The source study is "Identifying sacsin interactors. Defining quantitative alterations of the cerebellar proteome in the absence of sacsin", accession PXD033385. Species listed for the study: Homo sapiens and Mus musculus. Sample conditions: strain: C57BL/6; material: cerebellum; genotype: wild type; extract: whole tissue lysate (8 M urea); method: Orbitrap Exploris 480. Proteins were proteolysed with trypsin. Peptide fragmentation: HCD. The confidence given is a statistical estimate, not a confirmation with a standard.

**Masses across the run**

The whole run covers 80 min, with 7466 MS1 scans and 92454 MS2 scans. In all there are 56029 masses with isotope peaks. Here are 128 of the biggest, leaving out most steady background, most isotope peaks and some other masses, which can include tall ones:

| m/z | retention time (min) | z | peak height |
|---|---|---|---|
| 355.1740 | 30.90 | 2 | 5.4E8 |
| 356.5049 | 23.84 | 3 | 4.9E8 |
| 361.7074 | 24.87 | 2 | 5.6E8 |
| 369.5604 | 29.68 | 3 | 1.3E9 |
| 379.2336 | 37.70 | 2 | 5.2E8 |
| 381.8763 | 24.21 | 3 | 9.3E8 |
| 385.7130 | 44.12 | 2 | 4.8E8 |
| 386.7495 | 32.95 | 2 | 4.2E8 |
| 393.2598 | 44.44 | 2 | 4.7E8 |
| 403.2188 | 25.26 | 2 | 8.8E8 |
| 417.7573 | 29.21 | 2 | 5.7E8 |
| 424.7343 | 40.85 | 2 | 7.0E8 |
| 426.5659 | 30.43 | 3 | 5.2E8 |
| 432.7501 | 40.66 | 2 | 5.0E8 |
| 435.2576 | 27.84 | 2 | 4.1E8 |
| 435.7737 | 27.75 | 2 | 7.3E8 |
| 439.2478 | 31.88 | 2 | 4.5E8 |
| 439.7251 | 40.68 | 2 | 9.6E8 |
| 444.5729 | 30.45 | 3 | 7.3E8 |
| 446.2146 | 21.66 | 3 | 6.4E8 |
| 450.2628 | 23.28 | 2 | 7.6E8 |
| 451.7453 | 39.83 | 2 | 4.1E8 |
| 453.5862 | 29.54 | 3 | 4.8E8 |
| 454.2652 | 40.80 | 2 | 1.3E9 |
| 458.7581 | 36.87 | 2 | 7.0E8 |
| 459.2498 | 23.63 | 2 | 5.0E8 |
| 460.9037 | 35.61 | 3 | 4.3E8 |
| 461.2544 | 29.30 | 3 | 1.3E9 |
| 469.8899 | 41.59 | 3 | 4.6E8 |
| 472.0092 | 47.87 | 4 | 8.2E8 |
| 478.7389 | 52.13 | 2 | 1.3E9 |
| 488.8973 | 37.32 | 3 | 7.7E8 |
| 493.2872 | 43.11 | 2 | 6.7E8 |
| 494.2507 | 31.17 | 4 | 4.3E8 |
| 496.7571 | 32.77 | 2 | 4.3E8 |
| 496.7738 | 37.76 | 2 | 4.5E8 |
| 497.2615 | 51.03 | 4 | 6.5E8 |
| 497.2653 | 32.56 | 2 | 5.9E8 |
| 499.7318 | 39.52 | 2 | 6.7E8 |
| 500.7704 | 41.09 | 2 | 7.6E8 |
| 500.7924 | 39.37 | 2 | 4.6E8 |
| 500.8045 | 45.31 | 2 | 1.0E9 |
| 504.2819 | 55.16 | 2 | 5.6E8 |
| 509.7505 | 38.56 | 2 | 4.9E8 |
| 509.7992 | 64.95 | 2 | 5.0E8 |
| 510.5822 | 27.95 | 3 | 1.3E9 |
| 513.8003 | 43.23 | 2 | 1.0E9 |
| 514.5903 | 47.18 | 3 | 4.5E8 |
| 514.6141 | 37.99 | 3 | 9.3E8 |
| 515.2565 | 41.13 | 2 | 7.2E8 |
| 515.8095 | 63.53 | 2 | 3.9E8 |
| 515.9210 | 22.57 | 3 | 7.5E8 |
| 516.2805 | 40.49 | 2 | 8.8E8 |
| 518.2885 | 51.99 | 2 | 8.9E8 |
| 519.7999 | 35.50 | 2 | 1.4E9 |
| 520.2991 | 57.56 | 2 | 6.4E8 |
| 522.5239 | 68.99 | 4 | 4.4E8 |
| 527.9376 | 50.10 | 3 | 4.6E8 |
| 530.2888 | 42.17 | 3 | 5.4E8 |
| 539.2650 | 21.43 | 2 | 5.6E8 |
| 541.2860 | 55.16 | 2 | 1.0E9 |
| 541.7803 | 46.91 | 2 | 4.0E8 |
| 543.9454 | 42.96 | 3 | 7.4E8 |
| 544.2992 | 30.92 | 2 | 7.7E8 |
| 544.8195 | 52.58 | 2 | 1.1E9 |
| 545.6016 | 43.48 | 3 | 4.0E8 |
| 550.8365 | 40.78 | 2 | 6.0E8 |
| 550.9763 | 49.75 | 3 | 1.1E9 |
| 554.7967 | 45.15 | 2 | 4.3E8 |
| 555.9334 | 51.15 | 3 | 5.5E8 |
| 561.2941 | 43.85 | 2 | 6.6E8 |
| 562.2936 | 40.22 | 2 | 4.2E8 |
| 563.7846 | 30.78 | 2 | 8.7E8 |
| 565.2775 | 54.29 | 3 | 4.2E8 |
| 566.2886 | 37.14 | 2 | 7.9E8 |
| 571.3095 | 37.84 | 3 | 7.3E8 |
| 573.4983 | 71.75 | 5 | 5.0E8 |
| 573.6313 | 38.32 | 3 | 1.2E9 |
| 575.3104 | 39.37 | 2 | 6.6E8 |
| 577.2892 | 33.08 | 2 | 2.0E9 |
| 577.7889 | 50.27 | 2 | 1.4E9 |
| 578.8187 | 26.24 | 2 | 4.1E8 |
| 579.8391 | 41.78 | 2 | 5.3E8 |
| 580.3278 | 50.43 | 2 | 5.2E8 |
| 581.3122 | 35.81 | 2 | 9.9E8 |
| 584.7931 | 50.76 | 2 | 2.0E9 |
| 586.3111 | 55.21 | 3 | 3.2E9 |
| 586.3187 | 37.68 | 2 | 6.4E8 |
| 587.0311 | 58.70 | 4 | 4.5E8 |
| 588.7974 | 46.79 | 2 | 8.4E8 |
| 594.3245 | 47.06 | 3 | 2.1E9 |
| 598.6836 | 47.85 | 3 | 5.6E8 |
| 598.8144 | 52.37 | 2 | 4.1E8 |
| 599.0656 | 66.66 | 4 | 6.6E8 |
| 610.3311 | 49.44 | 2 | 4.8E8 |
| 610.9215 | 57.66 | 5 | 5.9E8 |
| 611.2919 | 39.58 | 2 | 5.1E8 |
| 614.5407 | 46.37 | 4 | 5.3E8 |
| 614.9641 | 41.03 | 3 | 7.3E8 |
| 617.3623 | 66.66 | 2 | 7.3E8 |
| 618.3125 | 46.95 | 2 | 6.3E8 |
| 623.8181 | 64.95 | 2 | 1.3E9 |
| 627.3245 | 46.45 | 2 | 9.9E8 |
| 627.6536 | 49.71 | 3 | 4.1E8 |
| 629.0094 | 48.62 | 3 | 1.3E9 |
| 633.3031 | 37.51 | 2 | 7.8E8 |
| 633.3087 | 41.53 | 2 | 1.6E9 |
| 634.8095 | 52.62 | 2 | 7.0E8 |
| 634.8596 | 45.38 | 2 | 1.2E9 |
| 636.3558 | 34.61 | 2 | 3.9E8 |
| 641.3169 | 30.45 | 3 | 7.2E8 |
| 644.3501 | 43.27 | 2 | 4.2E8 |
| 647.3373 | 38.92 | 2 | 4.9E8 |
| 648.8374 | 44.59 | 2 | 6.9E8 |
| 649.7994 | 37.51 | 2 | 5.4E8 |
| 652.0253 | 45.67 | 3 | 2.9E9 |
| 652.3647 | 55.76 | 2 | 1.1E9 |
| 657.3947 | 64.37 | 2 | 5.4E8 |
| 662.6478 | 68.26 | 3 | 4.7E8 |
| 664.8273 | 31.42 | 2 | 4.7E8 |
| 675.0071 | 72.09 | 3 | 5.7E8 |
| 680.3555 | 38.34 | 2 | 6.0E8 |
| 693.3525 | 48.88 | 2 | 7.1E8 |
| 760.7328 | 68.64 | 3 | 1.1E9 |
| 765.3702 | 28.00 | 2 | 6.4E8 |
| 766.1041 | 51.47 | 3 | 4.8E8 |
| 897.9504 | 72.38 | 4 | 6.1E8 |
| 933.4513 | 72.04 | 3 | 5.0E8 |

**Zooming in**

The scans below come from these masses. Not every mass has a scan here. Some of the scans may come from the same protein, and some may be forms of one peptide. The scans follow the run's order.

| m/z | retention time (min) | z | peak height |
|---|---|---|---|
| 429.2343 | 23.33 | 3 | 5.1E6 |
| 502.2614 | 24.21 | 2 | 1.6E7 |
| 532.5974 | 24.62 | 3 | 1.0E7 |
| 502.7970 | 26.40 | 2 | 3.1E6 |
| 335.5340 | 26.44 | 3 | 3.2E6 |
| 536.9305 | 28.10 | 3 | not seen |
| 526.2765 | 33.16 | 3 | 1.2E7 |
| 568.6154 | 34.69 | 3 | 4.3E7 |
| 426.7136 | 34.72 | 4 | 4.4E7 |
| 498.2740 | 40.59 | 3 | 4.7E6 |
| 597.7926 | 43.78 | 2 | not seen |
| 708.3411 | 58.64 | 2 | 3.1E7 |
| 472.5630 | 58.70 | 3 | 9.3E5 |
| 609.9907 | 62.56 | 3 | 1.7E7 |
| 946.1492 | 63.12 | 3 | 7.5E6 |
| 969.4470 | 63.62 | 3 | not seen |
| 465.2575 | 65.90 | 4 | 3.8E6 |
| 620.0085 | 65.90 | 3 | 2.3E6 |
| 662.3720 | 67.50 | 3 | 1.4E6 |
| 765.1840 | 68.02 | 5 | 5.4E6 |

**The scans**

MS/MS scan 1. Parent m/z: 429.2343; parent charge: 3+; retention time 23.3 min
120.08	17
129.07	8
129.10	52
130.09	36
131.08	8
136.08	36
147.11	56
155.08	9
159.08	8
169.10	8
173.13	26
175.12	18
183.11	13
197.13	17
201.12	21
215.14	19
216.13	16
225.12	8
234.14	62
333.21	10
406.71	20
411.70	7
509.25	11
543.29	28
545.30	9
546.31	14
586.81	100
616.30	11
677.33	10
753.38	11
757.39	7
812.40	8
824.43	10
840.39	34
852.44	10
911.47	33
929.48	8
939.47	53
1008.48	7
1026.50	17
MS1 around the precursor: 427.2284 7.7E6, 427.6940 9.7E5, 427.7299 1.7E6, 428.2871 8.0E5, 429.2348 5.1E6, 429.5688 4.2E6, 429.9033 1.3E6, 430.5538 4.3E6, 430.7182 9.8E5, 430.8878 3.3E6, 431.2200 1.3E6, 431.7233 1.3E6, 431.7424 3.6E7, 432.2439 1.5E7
Leading candidate: ISGVNRYYVSK - 99%
Protein: NADH dehydrogenase [ubiquinone] 1 alpha subcomplex subunit 1 (Ndufa1, O35683)
Peak labels: 129.10 y1-H2O, 130.09 y1-NH3, 136.08 immonium Y, 147.11 y1, 173.13 a2, 183.11 b2-H2O, 201.12 b2, 216.13 y2-H2O, 234.14 y2, 333.21 y3, 543.29 y9 2+, 586.81 y10 2+, 911.47 y7-H2O, 929.48 y7

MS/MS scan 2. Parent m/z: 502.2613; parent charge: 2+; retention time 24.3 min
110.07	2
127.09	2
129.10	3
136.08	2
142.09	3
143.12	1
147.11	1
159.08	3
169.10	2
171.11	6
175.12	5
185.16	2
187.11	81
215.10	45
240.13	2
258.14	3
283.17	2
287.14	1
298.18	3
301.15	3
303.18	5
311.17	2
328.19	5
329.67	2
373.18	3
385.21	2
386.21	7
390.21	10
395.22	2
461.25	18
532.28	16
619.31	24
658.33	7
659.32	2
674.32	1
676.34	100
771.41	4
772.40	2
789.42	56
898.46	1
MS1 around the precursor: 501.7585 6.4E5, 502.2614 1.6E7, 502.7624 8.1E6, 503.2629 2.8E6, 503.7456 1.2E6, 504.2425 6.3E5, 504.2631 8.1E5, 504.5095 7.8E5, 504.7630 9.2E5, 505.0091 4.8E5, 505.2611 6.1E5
Leading candidate: DVLGSAASGAR - 99%
Protein: Calcium-dependent secretion activator 1 (Cadps, Q80TJ1)
Peak labels: 143.12 internal-LG-CO, 159.08 internal-SA, 171.11 internal-LG, 175.12 y1, 187.11 a2, 215.10 b2, 240.13 internal-LGS-H2O, 258.14 internal-LGS, 287.14 internal-GSAA, 301.15 y7-H2O 2+, 303.18 y3, 328.19 b3, 329.67 y8-H2O 2+, 373.18 y4-NH3, 385.21 b4, 386.21 y9-H2O 2+, 390.21 y4, 395.22 y9 2+, 461.25 y5, 532.28 y6, 619.31 y7, 658.33 y8-H2O, 676.34 y8, 771.41 y9-H2O, 772.40 y9-NH3, 789.42 y9

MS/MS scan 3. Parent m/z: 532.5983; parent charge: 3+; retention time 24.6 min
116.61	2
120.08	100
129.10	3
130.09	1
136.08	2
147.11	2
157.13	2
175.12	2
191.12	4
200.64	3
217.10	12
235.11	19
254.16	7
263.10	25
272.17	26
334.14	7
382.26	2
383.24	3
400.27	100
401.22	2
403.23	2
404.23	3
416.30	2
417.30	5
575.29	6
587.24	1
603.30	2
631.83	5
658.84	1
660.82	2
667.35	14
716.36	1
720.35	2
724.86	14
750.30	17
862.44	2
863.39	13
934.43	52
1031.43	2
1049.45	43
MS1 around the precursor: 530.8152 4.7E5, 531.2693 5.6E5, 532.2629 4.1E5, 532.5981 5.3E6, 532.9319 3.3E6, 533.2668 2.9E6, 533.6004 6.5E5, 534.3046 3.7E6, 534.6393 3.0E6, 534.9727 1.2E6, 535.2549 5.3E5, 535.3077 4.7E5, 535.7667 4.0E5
Leading candidate: FDAIYRGEEDPRK - 99%
Protein: Calcium-dependent secretion activator 1 (Cadps, Q80TJ1)
Peak labels: 120.08 immonium F, 129.10 y1-H2O, 130.09 y1-NH3, 136.08 immonium Y, 147.11 y1, 200.64 y3 2+, 235.11 a2, 254.16 internal-PR, 263.10 b2, 334.14 b3, 382.26 y3-H2O, 383.24 y3-NH3, 400.27 y3, 575.29 y9 2+, 631.83 y10 2+, 658.84 y11-NH3 2+, 667.35 y11 2+, 724.86 y12 2+

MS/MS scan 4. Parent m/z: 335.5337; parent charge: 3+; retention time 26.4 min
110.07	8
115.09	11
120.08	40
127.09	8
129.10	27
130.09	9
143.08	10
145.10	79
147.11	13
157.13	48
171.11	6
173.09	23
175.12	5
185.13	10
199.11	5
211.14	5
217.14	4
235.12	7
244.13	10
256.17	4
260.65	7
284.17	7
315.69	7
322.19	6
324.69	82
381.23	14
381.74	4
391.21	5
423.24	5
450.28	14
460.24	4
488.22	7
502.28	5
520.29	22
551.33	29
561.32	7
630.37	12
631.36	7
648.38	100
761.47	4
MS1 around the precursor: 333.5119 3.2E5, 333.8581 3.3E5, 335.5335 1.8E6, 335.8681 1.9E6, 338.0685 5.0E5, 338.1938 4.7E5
Leading candidate: TAALPTFRK - 99%
Protein: Cell cycle control protein 50A (Tmem30a, Q8VEK0) (or a close relative)
Peak labels: 115.09 internal-AA-CO, 120.08 immonium F, 129.10 y1-H2O, 130.09 y1-NH3, 143.08 internal-AA, 145.10 a2, 147.11 y1, 157.13 internal-AL-CO, 171.11 internal-PT-CO, 173.09 b2, 185.13 internal-AL, 199.11 internal-PT, 211.14 internal-LP, 244.13 b3, 315.69 y5-H2O 2+, 324.69 y5 2+, 450.28 y3, 502.28 internal-PTFR, 551.33 y4, 630.37 y5-H2O, 648.38 y5, 761.47 y6

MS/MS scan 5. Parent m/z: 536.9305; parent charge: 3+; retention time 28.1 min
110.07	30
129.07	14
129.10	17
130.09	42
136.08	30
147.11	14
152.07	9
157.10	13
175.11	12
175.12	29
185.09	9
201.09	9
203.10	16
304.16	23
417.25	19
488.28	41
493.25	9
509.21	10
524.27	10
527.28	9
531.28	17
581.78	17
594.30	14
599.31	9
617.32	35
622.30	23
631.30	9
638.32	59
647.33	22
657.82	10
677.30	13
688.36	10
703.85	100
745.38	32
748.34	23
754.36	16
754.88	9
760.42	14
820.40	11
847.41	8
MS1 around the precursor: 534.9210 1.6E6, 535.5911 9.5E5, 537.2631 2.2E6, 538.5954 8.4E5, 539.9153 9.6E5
Leading candidate: TTMLDRAPEGQAYR - 99%
Protein: Unconventional myosin-XVIIIa (Myo18a, Q9JMH9)
Peak labels: 136.08 immonium Y, 175.11 a2, 175.12 y1, 185.09 b2-H2O, 203.10 b2, 524.27 y9 2+, 581.78 y10 2+, 594.30 y5, 638.32 y11 2+, 703.85 y12 2+, 754.36 y13 2+, 820.40 y7

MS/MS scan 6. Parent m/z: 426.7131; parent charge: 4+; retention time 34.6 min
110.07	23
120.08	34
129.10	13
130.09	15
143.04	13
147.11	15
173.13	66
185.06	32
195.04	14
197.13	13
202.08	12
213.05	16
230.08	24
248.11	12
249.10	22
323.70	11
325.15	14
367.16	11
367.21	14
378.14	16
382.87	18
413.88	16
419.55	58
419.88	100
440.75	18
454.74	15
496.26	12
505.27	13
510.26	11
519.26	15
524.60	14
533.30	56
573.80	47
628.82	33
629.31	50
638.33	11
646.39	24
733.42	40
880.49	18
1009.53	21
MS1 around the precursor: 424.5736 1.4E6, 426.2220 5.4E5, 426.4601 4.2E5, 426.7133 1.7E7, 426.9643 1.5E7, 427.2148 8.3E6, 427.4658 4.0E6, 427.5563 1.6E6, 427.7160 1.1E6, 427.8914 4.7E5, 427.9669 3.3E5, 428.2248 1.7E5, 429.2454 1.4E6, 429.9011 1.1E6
Leading candidate: DNSIQHEFSLTREK - 99%
Protein: Thy-1 membrane glycoprotein (Thy1, P01831)
Peak labels: 110.07 immonium H, 120.08 immonium F, 129.10 y1-H2O, 130.09 y1-NH3, 147.11 y1, 202.08 a2, 213.05 b2-NH3, 230.08 b2, 323.70 y5 2+, 367.21 y6 2+, 382.87 y9 3+, 440.75 y7 2+, 496.26 y8-H2O 2+, 505.27 y8 2+, 533.30 y4, 573.80 y9 2+, 628.82 y10-H2O 2+, 629.31 y10-NH3 2+, 646.39 y5, 733.42 y6, 880.49 y7, 1009.53 y8

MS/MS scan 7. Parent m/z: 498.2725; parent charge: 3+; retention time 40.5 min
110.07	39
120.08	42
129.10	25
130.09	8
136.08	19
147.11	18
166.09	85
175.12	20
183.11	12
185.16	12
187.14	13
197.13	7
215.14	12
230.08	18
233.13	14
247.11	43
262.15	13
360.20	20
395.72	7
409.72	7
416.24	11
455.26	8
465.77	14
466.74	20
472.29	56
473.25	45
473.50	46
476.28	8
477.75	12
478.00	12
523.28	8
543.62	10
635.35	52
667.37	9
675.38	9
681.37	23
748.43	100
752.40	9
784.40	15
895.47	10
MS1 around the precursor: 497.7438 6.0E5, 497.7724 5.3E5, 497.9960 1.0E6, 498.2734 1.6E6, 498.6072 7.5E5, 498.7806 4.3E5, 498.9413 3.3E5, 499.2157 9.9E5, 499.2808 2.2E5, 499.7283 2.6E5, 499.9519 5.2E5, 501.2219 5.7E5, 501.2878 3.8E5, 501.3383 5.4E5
Leading candidate: FRTLYHNLFGPK - 90%
Protein: Transient receptor potential cation channel subfamily M member 3 (Trpm3, J9SQF3)
Peak labels: 110.07 immonium H, 120.08 immonium F, 129.10 y1-H2O, 130.09 y1-NH3, 136.08 immonium Y, 147.11 y1, 409.72 b6 2+, 466.74 b7 2+, 523.28 b8 2+, 675.38 y6, 681.37 b5

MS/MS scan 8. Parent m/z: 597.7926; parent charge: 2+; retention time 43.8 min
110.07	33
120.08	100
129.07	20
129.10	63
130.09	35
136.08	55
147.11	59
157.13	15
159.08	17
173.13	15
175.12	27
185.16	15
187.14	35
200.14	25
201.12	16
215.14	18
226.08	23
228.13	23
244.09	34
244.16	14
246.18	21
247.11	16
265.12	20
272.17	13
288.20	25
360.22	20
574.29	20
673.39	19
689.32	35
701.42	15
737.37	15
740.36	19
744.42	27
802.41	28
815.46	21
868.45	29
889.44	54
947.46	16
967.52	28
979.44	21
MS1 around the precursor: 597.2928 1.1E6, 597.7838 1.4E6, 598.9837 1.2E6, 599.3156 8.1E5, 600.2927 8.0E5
Leading candidate: TGFSLDNGDLR - 99%
Protein: NSFL1 cofactor p47 (Nsfl1c, Q9CZ44)
Peak labels: 120.08 immonium F, 159.08 b2, 175.12 y1, 288.20 y2, 574.29 y5, 689.32 y6, 802.41 y7, 889.44 y8

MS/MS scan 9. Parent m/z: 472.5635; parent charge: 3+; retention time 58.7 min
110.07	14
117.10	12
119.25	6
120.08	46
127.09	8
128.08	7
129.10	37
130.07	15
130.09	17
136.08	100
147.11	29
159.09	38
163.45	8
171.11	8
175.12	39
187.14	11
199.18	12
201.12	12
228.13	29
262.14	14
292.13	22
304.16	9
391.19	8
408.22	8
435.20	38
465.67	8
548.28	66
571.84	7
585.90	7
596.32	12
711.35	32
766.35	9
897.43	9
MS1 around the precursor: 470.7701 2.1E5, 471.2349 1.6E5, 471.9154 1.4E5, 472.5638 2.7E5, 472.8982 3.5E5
Leading candidate: VQYQWYLMER - 99%
Protein: NADH dehydrogenase [ubiquinone] 1 alpha subcomplex subunit 1 (Ndufa1, O35683)
Peak labels: 136.08 immonium Y, 159.09 immonium W, 175.12 y1, 228.13 b2, 292.13 internal-QY, 304.16 y2, 391.19 b3, 435.20 y3, 548.28 y4, 711.35 y5, 897.43 y6

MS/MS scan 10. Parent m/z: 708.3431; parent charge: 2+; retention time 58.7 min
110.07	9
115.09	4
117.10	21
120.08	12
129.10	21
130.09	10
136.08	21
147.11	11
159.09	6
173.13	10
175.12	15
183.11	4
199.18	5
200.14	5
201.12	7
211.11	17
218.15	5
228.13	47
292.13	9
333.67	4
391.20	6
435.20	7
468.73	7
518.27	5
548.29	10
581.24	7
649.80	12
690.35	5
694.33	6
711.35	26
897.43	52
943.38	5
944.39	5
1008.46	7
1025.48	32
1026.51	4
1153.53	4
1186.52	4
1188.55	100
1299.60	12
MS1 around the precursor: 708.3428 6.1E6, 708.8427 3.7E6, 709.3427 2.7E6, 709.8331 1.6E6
Same neutral mass as scan 9, in a different charge state and at about the same time. Shared peaks include that scan's b2, b3, y1, y3, y4, y5 and y6.
Leading candidate: VQYQWYLMER - 99%
Protein: NADH dehydrogenase [ubiquinone] 1 alpha subcomplex subunit 1 (Ndufa1, O35683)
Peak labels: 136.08 immonium Y, 159.09 immonium W, 175.12 y1, 200.14 a2, 211.11 b2-NH3, 228.13 b2, 292.13 internal-QY, 391.20 b3, 435.20 y3, 548.29 y4, 649.80 y9-H2O 2+, 711.35 y5, 897.43 y6, 1008.46 y7-NH3, 1025.48 y7, 1188.55 y8

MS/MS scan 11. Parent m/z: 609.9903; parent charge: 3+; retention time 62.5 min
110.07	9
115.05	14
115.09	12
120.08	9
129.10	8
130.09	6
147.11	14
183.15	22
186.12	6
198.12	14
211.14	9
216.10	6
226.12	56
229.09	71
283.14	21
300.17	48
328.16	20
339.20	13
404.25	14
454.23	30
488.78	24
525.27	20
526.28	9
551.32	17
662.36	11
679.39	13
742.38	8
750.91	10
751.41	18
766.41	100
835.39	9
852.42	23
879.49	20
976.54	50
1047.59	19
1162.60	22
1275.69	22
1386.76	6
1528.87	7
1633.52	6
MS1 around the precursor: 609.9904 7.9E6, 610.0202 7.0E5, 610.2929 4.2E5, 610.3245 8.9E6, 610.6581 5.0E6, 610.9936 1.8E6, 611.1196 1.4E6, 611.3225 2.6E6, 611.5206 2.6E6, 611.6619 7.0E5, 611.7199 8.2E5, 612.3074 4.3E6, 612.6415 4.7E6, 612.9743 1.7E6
Leading candidate: GGNVPQLDAPISQFSGLK - 99%
Protein: Calcium-dependent secretion activator 1 (Cadps, Q80TJ1)
Peak labels: 115.05 b2, 120.08 immonium F, 129.10 y1-H2O, 130.09 y1-NH3, 147.11 y1, 183.15 internal-PI-CO, 198.12 internal-PQ-CO, 211.14 internal-PI, 216.10 internal-SQ, 226.12 internal-PQ, 229.09 b3, 300.17 a4, 328.16 b4, 339.20 internal-PQL, 404.25 y4, 454.23 internal-PQLD, 488.78 y9 2+, 525.27 internal-PQLDA, 551.32 y5, 662.36 y6-NH3, 679.39 y6, 742.38 y14-NH3 2+, 750.91 y14 2+, 766.41 y7, 835.39 b9-NH3, 852.42 b9, 879.49 y8, 976.54 y9, 1047.59 y10, 1162.60 y11, 1275.69 y12

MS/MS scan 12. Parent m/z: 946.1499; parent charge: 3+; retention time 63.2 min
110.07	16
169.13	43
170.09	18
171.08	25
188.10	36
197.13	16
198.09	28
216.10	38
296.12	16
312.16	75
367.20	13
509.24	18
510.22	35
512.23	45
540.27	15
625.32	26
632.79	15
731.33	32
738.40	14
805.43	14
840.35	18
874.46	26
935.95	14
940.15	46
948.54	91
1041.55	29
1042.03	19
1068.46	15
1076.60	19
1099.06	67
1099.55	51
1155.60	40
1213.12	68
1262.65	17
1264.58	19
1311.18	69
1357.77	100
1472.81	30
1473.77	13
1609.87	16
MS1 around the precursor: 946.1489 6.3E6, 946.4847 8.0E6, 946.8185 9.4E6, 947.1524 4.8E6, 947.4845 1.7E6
Leading candidate: QSPVDIDTATAQHDPALQPLLISYDK - 99%
Protein: Carbonic anhydrase 2 (Ca2, P00920)
Peak labels: 110.07 immonium H, 169.13 internal-PV-CO, 188.10 a2, 197.13 internal-PV, 198.09 b2-H2O, 216.10 b2, 296.12 b3-NH3, 312.16 internal-PVD, 509.24 b5-H2O, 510.22 b5-NH3, 512.23 y4, 540.27 internal-PVDID, 625.32 y5, 731.33 b14-H2O 2+, 738.40 y6, 805.43 y14 2+, 874.46 y24 3+, 935.95 b18-H2O 2+, 940.15 precursor-H2O 3+, 948.54 y8, 1041.55 y19 2+, 1076.60 y9, 1099.06 y20 2+, 1155.60 y21 2+, 1213.12 y22 2+, 1262.65 y23 2+, 1311.18 y24 2+, 1357.77 y12, 1472.81 y13

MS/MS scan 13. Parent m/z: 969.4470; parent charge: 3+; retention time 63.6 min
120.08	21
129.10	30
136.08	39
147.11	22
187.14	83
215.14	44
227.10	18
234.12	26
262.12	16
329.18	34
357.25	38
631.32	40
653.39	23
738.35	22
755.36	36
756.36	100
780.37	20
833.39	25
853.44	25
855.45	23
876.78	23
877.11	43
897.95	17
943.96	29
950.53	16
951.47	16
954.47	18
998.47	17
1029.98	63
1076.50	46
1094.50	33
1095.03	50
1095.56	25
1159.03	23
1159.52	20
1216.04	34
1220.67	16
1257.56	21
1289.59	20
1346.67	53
Leading candidate: TLNFNEEGDAEEAM[Oxidation]VDNW[Oxidation]RPAQPLK - 25%; alternatively TLNFNEEGDAEEAM[Oxidation]VDNWRP[Oxidation]AQPLK - 10%
Protein: Carbonic anhydrase 2 (Ca2, P00920), if the peptide is right
Peak labels under the best match: 120.08 immonium F, 129.10 y1-H2O, 147.11 y1, 187.14 a2, 215.14 b2, 329.18 b3, 357.25 y3, 653.39 y6, 943.96 y16 2+, 1029.98 y18 2+, 1094.50 y19 2+, 1159.03 y20 2+, 1216.04 y21 2+, 1289.59 y22 2+

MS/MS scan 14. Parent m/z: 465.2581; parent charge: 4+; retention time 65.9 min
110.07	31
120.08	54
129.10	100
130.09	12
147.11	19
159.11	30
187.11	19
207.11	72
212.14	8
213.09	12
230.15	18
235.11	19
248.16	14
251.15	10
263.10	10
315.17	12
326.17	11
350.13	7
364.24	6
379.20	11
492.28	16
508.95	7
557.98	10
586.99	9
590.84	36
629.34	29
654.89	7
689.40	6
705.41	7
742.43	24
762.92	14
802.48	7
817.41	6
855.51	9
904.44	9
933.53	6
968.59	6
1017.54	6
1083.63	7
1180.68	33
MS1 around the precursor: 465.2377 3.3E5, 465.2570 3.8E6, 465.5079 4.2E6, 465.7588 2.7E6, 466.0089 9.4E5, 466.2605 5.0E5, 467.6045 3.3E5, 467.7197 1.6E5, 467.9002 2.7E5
Leading candidate: VSFDTKPDLLLHLMTK - 99%
Protein: Transient receptor potential cation channel subfamily M member 3 (Trpm3, J9SQF3)
Peak labels: 110.07 immonium H, 120.08 immonium F, 129.10 y1-H2O, 130.09 y1-NH3, 147.11 y1, 159.11 a2, 187.11 b2, 207.11 internal-SF-CO, 213.09 internal-PD, 230.15 y2-H2O, 235.11 internal-SF, 248.16 y2, 251.15 internal-LH, 263.10 internal-FD, 315.17 y5 2+, 326.17 internal-PDL, 350.13 internal-SFD, 364.24 internal-LLH, 379.20 y3, 492.28 y4, 508.95 y13 3+, 557.98 y14 3+, 586.99 y15 3+, 590.84 y10 2+, 629.34 y5, 654.89 y11 2+, 689.40 internal-PDLLLH, 705.41 y12 2+, 742.43 y6, 762.92 y13 2+, 855.51 y7, 968.59 y8, 1083.63 y9, 1180.68 y10

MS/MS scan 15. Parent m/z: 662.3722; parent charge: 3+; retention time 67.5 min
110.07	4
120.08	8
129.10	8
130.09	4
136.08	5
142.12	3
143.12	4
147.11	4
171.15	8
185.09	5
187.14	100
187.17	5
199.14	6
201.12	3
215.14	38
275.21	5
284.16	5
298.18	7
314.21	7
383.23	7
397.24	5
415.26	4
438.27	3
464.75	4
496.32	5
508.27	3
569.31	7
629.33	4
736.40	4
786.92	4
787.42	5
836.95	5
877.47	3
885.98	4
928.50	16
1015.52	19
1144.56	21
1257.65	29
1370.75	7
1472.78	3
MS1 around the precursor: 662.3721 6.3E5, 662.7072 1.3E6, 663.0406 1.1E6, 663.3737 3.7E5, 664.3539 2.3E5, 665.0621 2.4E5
Leading candidate: TIVVTTILESPYVMYKK - 99%
Protein: Glutamate receptor 3 (Gria3, Q9Z2W9)
Peak labels: 129.10 y1-H2O, 130.09 y1-NH3, 136.08 immonium Y, 147.11 y1, 171.15 internal-VV-CO, 185.09 internal-SP, 187.14 a2, 199.14 internal-VV, 201.12 internal-VT, 215.14 b2, 275.21 y2, 314.21 b3, 438.27 y3, 464.75 y7 2+, 496.32 b5-H2O, 508.27 y8 2+, 569.31 y4, 629.33 y10 2+, 736.40 y12 2+, 786.92 y13 2+, 787.42 y13 2+ M+1, 877.47 y15-NH3 2+, 885.98 y15 2+, 928.50 y7, 1015.52 y8, 1144.56 y9, 1257.65 y10, 1370.75 y11

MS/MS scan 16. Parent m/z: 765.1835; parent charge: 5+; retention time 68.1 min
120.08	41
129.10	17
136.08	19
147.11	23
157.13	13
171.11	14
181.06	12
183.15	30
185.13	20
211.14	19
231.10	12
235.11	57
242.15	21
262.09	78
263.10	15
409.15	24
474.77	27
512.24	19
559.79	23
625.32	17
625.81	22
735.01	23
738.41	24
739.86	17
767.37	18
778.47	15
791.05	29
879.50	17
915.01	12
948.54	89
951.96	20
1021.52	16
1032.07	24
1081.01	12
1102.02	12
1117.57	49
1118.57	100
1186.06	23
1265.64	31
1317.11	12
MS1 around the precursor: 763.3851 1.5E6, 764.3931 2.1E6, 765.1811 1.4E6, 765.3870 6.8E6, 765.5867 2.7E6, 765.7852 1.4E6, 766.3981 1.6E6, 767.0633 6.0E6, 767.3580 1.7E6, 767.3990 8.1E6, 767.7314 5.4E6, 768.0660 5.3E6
Against scan 12, this peptide measures about 985.45 Da heavier. Shared peaks include that scan's y4, y5, y6 and y8.
Leading candidate: DFPIANGDRQSPVDIDTATAQHDPALQPLLISYDK - 60%
Protein: Carbonic anhydrase 2 (Ca2, P00920), if the peptide is right
Peak labels: 120.08 immonium F, 129.10 y1-H2O, 136.08 immonium Y, 147.11 y1, 235.11 a2, 263.10 b2, 474.77 y8 2+, 512.24 y4, 625.32 y5, 738.41 y6, 948.54 y8, 1317.11 b25 2+

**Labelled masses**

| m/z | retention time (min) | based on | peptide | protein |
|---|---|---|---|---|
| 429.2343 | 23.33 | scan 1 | ISGVNRYYVSK | Ndufa1 |
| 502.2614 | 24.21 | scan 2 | DVLGSAASGAR | Cadps |
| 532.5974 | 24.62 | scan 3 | FDAIYRGEEDPRK | Cadps |
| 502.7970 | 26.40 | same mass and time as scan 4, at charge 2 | TAALPTFRK | Tmem30a (or a close relative) |
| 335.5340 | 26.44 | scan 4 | TAALPTFRK | Tmem30a (or a close relative) |
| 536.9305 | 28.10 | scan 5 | TTMLDRAPEGQAYR | Myo18a |
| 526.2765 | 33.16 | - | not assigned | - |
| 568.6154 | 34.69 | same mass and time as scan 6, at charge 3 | DNSIQHEFSLTREK | Thy1 |
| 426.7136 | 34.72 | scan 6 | DNSIQHEFSLTREK | Thy1 |
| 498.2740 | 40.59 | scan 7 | FRTLYHNLFGPK | Trpm3 |
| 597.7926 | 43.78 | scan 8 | TGFSLDNGDLR | Nsfl1c |
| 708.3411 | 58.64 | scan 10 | VQYQWYLMER | Ndufa1 |
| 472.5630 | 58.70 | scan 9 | VQYQWYLMER | Ndufa1 |
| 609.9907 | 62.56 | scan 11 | GGNVPQLDAPISQFSGLK | Cadps |
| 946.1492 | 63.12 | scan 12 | QSPVDIDTATAQHDPALQPLLISYDK | Ca2 |
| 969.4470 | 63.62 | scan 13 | TLNFNEEGDAEEAM[Oxidation]VDNW[Oxidation]RPAQPLK (only a guess) | Ca2, if the peptide is right |
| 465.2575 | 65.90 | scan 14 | VSFDTKPDLLLHLMTK | Trpm3 |
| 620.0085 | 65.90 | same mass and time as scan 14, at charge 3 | VSFDTKPDLLLHLMTK | Trpm3 |
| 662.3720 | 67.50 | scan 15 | TIVVTTILESPYVMYKK | Gria3 |
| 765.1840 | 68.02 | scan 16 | DFPIANGDRQSPVDIDTATAQHDPALQPLLISYDK (uncertain) | Ca2, if the peptide is right |

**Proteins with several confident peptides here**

- Scans 1, 9 and 10: 2 peptides of NADH dehydrogenase [ubiquinone] 1 alpha subcomplex subunit 1 (Ndufa1, O35683). These scans cover residues 41-50 and 54-64 of its 70 residues.
- Scans 2, 3 and 11: 3 peptides of Calcium-dependent secretion activator 1 (Cadps, Q80TJ1). These scans cover residues 22-32, 239-251 and 640-657 of its 1355 residues.
- Scans 7 and 14: 2 peptides of Transient receptor potential cation channel subfamily M member 3 (Trpm3, J9SQF3). These scans cover residues 158-173 and 604-615 of its 1732 residues.